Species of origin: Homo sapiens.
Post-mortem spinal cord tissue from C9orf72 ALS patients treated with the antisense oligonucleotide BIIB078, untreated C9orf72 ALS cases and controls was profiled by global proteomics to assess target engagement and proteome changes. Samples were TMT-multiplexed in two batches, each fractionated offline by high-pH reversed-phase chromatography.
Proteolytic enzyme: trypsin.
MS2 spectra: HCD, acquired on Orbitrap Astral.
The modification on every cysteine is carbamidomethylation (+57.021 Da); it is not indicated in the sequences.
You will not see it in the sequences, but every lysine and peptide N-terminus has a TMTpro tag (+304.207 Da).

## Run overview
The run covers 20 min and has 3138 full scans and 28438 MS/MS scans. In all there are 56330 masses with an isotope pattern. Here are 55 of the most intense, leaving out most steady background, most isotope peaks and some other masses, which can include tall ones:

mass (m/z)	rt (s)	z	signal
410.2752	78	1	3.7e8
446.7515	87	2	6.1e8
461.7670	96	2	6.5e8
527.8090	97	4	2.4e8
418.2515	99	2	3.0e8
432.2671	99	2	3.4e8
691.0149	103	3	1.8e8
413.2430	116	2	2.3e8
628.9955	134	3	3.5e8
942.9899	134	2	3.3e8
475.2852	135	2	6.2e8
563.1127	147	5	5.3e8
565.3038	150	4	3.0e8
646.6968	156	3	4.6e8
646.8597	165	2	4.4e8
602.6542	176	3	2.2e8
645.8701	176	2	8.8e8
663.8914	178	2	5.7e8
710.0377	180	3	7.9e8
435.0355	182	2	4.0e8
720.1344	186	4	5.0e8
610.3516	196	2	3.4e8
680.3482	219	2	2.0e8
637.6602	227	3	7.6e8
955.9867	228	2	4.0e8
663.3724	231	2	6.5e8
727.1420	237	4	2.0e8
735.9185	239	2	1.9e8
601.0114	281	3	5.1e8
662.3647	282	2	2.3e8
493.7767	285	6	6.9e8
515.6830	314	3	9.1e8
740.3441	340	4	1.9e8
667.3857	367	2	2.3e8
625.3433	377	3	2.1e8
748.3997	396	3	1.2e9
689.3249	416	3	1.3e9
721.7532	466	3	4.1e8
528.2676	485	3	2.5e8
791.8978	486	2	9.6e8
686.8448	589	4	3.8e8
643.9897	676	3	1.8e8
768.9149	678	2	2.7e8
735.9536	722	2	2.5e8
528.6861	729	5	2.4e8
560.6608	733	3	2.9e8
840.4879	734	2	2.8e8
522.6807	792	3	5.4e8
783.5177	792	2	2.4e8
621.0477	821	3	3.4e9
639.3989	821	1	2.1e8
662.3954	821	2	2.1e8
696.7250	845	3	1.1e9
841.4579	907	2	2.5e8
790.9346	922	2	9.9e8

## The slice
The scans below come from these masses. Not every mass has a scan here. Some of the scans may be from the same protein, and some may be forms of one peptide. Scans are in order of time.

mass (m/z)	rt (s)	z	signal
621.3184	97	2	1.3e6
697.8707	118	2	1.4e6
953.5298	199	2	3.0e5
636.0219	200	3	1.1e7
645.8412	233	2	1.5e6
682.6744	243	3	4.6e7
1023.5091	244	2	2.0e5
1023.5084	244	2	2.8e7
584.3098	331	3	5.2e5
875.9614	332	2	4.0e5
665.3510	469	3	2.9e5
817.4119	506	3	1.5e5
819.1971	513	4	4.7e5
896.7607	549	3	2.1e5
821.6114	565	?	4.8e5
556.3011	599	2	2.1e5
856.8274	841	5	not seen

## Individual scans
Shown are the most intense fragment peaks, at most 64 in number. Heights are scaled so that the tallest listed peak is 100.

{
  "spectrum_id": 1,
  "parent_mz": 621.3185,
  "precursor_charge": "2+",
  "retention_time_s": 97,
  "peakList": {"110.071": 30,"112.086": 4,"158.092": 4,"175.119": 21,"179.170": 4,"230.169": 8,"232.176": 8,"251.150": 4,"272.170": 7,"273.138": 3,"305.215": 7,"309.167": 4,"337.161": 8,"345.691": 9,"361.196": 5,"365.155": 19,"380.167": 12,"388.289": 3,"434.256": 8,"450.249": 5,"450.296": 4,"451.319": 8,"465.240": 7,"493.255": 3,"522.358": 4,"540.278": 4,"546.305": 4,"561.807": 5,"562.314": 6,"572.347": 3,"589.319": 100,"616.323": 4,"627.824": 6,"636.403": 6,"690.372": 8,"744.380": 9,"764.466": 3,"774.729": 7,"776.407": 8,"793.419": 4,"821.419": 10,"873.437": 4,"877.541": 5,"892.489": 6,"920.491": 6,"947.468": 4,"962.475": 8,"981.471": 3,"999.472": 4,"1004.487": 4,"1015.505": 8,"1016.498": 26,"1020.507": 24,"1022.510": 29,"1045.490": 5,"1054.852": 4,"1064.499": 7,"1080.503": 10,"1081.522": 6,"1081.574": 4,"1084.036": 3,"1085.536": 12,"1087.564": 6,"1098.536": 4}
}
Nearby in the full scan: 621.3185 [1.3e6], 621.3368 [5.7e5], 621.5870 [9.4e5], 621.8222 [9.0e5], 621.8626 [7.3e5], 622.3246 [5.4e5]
What each peak is: 589.319 precursor-64(2+) | 175.119 y(1) | 821.419 b(4) | 744.380 y(6)-64 | 690.372 b(3) | 434.256 b(1) | 305.215 tag ion | 562.314 b(2) | 616.323 y(5)-64 | 112.086 Imm-R-17 | 793.419 a(4) | 158.092 y(1)-17
ID: EQQMVM(ox)R
P(correct): 85%
Alternative assignments: EQQM(ox)VMR (5%)
These differ only in where the modification sits.
From: Protein transport protein Sec61 subunit alpha isoform 1 (SEC61A1, P61619) (or a close relative)

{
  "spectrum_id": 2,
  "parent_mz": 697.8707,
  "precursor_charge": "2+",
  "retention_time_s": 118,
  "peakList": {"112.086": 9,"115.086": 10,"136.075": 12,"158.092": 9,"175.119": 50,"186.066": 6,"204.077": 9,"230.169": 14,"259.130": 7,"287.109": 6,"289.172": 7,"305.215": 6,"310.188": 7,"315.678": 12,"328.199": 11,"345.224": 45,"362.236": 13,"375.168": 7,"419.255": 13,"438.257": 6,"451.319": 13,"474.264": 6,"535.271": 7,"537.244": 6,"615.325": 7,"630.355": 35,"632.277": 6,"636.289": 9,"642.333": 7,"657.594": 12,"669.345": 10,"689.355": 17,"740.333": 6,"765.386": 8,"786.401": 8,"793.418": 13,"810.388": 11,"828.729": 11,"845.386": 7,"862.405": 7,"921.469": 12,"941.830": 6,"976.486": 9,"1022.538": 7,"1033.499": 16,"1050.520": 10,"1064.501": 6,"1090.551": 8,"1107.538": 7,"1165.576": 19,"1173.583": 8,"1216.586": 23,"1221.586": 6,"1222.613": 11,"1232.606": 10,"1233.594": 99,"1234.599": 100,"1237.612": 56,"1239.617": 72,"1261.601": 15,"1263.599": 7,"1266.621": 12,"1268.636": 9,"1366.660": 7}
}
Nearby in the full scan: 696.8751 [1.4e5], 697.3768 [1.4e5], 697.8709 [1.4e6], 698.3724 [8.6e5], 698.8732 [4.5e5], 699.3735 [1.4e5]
What each peak is: 175.119 y(1) | 345.224 y(3) | 630.355 b(4) | 689.355 precursor-17(2+) | 1033.499 y(9) | 362.236 b(1) | 419.255 b(2) | 793.418 b(5) | 921.469 b(6) | 136.075 Imm-Y | 328.199 y(3)-17 | 1050.520 b(7) | 976.486 y(8) | 158.092 y(1)-17 | 112.086 Imm-R-17 | 765.386 y(6) | 862.405 y(7)-17 | 1107.538 b(8) | 375.168 internal PNY | 474.264 y(4) | 305.215 tag ion
ID: GGPNYQEGLR
P(correct): 99%
From: ATP-citrate synthase (ACLY, P53396)

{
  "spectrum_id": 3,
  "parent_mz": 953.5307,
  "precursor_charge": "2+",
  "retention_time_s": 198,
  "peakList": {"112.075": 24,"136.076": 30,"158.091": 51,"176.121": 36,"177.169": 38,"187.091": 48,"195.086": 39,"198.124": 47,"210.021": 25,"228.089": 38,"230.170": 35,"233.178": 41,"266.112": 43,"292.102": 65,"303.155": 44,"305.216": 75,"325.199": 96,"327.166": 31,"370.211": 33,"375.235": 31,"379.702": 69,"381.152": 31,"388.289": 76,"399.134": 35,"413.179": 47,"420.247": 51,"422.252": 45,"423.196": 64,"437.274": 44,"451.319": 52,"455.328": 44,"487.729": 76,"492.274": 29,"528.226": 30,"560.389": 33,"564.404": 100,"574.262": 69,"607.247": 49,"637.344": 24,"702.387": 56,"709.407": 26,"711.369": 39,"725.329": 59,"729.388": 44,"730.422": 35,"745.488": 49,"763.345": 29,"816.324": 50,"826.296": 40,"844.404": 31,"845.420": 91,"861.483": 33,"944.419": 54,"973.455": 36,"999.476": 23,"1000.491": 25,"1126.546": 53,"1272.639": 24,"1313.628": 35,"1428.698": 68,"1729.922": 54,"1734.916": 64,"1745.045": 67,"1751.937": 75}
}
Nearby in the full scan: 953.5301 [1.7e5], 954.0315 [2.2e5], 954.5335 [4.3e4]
What each peak is: 564.404 y(2) | 305.216 tag ion | 451.319 y(1) | 420.247 b(1) | 745.488 y(4)-18 | 729.388 b(4) | 711.369 b(4)-18 | 973.455 b(6) | 844.404 b(5)
ID: DATHDEAVQALK
P(correct): 90%
From: Beta-1-syntrophin (SNTB1, Q13884)

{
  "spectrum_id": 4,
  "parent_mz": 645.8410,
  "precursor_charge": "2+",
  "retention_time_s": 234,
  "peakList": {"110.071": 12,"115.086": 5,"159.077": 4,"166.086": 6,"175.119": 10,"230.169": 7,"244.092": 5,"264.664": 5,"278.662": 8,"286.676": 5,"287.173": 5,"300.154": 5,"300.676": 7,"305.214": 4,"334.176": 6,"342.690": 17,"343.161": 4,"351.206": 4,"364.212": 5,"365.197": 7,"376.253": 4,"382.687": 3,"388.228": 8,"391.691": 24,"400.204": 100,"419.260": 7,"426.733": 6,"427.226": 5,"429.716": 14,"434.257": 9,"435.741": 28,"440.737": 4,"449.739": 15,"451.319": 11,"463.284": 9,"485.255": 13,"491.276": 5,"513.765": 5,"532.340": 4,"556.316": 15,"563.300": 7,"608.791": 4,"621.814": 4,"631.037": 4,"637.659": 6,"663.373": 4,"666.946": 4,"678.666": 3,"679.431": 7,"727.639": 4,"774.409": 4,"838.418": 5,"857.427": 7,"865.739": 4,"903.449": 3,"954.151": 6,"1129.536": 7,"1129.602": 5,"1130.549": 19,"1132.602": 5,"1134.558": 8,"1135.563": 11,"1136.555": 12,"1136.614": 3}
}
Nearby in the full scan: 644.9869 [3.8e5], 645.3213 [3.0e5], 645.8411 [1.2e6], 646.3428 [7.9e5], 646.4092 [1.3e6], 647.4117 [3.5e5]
What each peak is: 175.119 y(1) | 463.284 a(2) | 434.257 b(1) | 388.228 y(4) | 857.427 y(8) | 491.276 b(2) | 774.409 b(4) | 305.214 tag ion | 903.449 b(5)
ID: EGPWEVGGR
P(correct): 90%
From: Junctional cadherin 5-associated protein (JCAD, Q9P266)

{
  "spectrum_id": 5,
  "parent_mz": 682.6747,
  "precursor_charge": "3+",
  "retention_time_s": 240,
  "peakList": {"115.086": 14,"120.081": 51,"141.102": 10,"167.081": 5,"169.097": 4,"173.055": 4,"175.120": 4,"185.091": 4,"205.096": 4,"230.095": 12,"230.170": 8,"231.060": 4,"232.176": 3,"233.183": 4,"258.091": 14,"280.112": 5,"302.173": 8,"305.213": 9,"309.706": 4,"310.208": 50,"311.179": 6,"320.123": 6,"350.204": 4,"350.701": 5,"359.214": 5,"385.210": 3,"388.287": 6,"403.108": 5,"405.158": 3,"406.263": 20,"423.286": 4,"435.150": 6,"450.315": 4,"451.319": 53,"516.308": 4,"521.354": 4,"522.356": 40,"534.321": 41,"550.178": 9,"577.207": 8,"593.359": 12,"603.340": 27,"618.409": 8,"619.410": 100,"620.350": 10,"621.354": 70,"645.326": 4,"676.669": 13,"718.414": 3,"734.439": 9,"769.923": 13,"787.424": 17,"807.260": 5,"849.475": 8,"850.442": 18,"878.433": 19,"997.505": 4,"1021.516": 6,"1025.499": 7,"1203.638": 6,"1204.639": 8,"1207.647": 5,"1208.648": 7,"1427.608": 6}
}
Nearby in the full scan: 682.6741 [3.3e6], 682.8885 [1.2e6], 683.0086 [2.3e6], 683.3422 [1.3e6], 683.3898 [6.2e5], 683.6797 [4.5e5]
What each peak is: 619.410 y(3) | 621.354 b(3) | 451.319 y(1) | 120.081 Imm-F | 310.208 y(3)(2+) | 534.321 b(2) | 522.356 y(2) | 603.340 b(3)-18 | 406.263 b(1) | 878.433 b(5) | 850.442 a(5) | 258.091 internal PC | 676.669 precursor-18(3+) | 230.095 internal PC-28 | 593.359 a(3) | 141.102 internal PA-28 | 734.439 y(4) | 305.213 tag ion | 577.207 internal PCFGD | 849.475 y(5) | 1025.499 b(6) | 1427.608 b(10) | 1021.516 y(7) | 435.150 internal FGDD | 320.123 internal FGD | 359.214 y(4)-17(2+) | 403.108 internal GDDD | 167.081 internal SP-18 | 997.505 a(6) | 231.060 internal DD | 169.097 internal PA | 516.308 b(2)-18 | 173.055 internal GD | 205.096 internal FG | 185.091 internal SP | 405.158 internal PCF | 718.414 b(4)
ID: TQSPCFGDDDPAK
P(correct): 99%
From: Secernin-1 (SCRN1, Q12765)

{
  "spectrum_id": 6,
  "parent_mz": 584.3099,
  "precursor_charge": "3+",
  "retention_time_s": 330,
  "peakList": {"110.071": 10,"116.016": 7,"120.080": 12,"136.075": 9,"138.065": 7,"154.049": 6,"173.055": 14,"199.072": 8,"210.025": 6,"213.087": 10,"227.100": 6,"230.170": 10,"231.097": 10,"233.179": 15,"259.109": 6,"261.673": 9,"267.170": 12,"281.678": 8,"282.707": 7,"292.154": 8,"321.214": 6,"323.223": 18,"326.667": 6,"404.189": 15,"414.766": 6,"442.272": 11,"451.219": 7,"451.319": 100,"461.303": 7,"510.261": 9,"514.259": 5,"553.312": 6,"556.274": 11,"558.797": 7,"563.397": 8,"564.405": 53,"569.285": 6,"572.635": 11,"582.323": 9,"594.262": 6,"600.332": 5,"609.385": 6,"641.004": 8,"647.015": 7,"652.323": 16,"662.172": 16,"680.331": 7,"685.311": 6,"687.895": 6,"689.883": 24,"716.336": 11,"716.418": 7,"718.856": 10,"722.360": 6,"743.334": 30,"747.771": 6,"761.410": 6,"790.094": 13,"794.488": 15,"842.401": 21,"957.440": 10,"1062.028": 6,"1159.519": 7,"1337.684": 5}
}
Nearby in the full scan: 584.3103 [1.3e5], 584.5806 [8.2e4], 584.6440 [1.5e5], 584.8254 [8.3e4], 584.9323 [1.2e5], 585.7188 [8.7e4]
What each peak is: 451.319 y(1) | 564.405 y(2) | 743.334 b(3) | 842.401 b(4) | 794.488 y(4) | 957.440 b(5) | 136.075 Imm-Y | 282.707 y(2)(2+)
ID: YDCVDTEIK
P(correct): 98%
From: Secernin-1 (SCRN1, Q12765)

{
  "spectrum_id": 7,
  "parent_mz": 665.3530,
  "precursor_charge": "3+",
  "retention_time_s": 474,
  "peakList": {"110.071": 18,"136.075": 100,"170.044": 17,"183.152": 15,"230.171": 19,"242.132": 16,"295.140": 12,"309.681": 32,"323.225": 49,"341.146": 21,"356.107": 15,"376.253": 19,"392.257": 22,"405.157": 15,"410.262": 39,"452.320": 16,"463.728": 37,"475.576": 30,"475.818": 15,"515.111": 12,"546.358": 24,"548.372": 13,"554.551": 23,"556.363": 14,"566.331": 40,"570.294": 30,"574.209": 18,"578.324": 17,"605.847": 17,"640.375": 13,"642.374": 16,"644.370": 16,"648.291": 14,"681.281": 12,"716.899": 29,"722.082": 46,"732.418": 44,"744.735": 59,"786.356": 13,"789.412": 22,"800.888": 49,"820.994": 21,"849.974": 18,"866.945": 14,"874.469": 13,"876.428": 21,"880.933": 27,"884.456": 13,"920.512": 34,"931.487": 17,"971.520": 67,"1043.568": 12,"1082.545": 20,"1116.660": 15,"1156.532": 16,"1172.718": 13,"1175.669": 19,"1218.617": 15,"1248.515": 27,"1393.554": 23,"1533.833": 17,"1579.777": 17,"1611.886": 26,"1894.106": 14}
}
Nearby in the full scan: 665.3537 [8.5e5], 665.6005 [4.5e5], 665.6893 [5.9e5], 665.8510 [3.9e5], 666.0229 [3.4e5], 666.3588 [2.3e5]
What each peak is: 136.075 Imm-Y | 971.520 y(8) | 732.418 b(5) | 546.358 b(3) | 1082.545 y(9)-17 | 644.370 y(5) | 874.469 y(7)
ID: IGAADYQPTEQDILR
P(correct): 90%
From: Guanine nucleotide-binding protein G(o) subunit alpha (GNAO1, P09471)

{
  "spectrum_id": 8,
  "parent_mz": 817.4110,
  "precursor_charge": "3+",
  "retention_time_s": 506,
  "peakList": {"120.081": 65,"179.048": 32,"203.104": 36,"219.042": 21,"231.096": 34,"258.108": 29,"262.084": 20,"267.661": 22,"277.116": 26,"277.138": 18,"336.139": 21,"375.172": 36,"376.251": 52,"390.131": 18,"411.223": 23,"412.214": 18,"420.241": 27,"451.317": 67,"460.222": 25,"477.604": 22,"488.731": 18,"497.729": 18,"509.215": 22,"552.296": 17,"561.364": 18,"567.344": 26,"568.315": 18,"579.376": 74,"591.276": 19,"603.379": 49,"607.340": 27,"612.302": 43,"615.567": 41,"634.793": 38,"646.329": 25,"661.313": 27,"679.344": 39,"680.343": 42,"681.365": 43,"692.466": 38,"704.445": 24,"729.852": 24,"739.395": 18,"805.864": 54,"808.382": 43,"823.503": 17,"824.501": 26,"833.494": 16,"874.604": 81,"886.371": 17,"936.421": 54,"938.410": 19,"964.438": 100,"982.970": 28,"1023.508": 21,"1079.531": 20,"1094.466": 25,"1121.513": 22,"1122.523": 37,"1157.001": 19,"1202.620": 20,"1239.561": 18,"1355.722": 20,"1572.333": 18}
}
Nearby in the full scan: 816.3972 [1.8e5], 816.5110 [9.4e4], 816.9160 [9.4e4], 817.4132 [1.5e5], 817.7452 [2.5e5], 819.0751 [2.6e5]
What each peak is: 579.376 y(2) | 451.317 y(1) | 120.081 Imm-F | 808.382 b(4) | 679.344 b(3) | 692.466 y(3) | 420.241 b(1) | 1121.513 b(7) | 561.364 y(2)-18 | 823.503 y(4)
ID: DMQEQGQFETEMLQK
P(correct): 99%
From: A-kinase anchor protein 9 (AKAP9, Q99996)

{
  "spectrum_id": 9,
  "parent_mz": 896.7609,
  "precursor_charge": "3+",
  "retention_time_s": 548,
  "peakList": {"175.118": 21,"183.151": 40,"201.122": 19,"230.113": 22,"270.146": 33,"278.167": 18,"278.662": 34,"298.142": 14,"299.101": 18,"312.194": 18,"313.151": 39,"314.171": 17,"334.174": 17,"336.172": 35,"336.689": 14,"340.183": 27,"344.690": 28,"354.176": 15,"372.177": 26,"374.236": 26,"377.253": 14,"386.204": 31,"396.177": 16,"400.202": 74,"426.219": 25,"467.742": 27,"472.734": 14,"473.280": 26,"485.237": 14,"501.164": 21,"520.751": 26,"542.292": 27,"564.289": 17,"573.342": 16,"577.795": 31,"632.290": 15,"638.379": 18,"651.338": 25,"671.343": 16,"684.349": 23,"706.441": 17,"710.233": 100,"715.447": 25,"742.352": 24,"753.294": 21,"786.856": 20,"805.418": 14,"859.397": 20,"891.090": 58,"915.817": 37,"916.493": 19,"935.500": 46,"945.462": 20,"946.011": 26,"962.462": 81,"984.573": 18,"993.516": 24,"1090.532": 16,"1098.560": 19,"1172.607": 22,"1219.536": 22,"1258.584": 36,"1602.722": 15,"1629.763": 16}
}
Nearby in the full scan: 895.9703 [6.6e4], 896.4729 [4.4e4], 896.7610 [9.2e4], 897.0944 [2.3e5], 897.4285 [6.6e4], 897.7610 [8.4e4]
What each peak is: 962.462 b(5) | 400.202 b(4)(2+) | 891.090 precursor-17(3+) | 935.500 y(8) | 1258.584 y(10) | 336.172 b(3)(2+) | 278.662 b(2)(2+) | 270.146 b(2)-17(2+) | 577.795 b(7)-18(2+) | 372.177 internal LEE | 651.338 b(8)(2+) | 1172.607 b(7) | 175.118 y(1) | 786.856 b(10)-18(2+) | 1098.560 y(9) | 334.174 internal YAV | 1629.763 y(13) | 671.343 b(3) | 472.734 b(5)-18(2+)
ID: NHDQYPLEECYAVFISNER
P(correct): 99%
From: Protein N-terminal glutamine amidohydrolase (NTAQ1, Q96HA8)

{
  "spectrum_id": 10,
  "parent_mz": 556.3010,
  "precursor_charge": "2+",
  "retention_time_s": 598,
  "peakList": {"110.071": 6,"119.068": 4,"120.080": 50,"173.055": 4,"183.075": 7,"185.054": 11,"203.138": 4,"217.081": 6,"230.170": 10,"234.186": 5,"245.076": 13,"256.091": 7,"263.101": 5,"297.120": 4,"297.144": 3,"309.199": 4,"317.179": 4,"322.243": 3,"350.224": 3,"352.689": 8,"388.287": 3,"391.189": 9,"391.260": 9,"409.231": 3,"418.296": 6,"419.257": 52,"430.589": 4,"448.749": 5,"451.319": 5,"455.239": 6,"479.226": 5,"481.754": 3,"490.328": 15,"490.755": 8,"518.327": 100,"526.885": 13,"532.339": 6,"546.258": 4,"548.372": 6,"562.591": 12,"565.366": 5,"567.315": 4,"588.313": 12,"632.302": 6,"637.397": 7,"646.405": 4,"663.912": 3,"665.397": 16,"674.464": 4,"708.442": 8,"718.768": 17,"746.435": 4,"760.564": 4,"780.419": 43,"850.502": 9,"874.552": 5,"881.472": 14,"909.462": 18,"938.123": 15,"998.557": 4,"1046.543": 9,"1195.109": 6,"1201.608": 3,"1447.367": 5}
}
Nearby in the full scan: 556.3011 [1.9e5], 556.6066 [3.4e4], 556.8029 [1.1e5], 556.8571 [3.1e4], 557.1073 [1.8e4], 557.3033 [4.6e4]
What each peak is: 518.327 b(2) | 419.257 b(1) | 120.080 Imm-F | 780.419 b(4) | 909.462 b(5) | 665.397 b(3) | 490.328 a(2) | 881.472 a(5) | 245.076 internal DE | 391.260 a(1) | 637.397 a(3) | 217.081 internal DE-28 | 263.101 internal FD | 203.138 y(2)
ID: NVFDEAI
P(correct): 90%
From: Cell division control protein 42 homolog (CDC42, P60953)

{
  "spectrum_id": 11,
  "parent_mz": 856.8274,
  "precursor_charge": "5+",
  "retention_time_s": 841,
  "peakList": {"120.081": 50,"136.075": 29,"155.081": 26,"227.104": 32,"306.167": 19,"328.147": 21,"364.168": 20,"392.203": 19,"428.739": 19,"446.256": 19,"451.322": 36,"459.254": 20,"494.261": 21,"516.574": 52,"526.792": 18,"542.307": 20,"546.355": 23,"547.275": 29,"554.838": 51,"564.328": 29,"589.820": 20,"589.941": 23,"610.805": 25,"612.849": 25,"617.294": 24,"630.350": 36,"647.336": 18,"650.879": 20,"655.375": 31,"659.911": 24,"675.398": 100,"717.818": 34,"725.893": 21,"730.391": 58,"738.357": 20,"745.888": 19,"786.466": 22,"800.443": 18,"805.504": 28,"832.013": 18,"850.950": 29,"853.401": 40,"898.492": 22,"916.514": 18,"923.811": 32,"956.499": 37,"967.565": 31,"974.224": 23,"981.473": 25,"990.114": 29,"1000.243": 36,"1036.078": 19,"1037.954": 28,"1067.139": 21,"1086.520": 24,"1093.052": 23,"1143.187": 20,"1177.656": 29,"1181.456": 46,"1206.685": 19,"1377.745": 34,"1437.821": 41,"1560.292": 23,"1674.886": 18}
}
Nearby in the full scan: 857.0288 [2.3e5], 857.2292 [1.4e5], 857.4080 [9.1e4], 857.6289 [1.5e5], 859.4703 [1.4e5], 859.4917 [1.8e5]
What each peak is: 675.398 b(4) | 730.391 y(6) | 120.081 Imm-F | 956.499 y(8) | 136.075 Imm-Y | 546.355 b(3) | 898.492 b(7)-18 | 916.514 b(7)
ID: GLAEPGSFLDYPSTEPQPGPELPPGDGALEPETPM(ox)LPR via the M+1 peak
P(correct): 45%
Alternative assignments: GLAEPGSFLDYPSTEPQPGPELPPGDGALEPETP(ox)MLPR via the M+1 peak (5%); GLAEPGSFLDYPSTEPQPGPELPPGDGALEPETPMLP(ox)R via the M+1 peak (5%)
These differ only in where the modification sits.
From: Reticulon-1 (RTN1, Q16799), if the peptide is right

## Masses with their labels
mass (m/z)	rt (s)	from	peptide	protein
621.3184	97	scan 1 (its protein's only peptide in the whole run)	EQQMVM(ox)R (site uncertain)	SEC61A1 (or a close relative) (rests on one peptide)
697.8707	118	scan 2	GGPNYQEGLR	ACLY
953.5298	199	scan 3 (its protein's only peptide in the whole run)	DATHDEAVQALK	SNTB1 (rests on one peptide)
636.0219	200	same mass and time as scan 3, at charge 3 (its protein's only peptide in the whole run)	DATHDEAVQALK	SNTB1 (rests on one peptide)
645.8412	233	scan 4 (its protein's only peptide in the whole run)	EGPWEVGGR	JCAD (rests on one peptide)
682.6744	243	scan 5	TQSPCFGDDDPAK	SCRN1
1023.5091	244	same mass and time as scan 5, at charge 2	TQSPCFGDDDPAK	SCRN1
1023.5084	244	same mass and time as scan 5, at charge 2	TQSPCFGDDDPAK	SCRN1
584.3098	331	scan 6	YDCVDTEIK	SCRN1
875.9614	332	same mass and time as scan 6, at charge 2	YDCVDTEIK	SCRN1
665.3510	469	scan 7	IGAADYQPTEQDILR	GNAO1
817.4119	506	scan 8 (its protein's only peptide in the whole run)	DMQEQGQFETEMLQK	AKAP9 (rests on one peptide)
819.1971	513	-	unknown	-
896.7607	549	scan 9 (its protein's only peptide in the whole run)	NHDQYPLEECYAVFISNER	NTAQ1 (rests on one peptide)
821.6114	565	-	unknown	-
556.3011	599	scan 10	NVFDEAI	CDC42
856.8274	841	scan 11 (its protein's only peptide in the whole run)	GLAEPGSFLDYPSTEPQPGPELPPGDGALEPETPM(ox)LPR via the M+1 peak (only a guess)	RTN1, if the peptide is right (rests on one peptide)

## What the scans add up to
- Scans 5 and 6: 2 peptides of Secernin-1 (SCRN1, Q12765). These scans cover residues 320-332 and 403-411 of its 414 residues.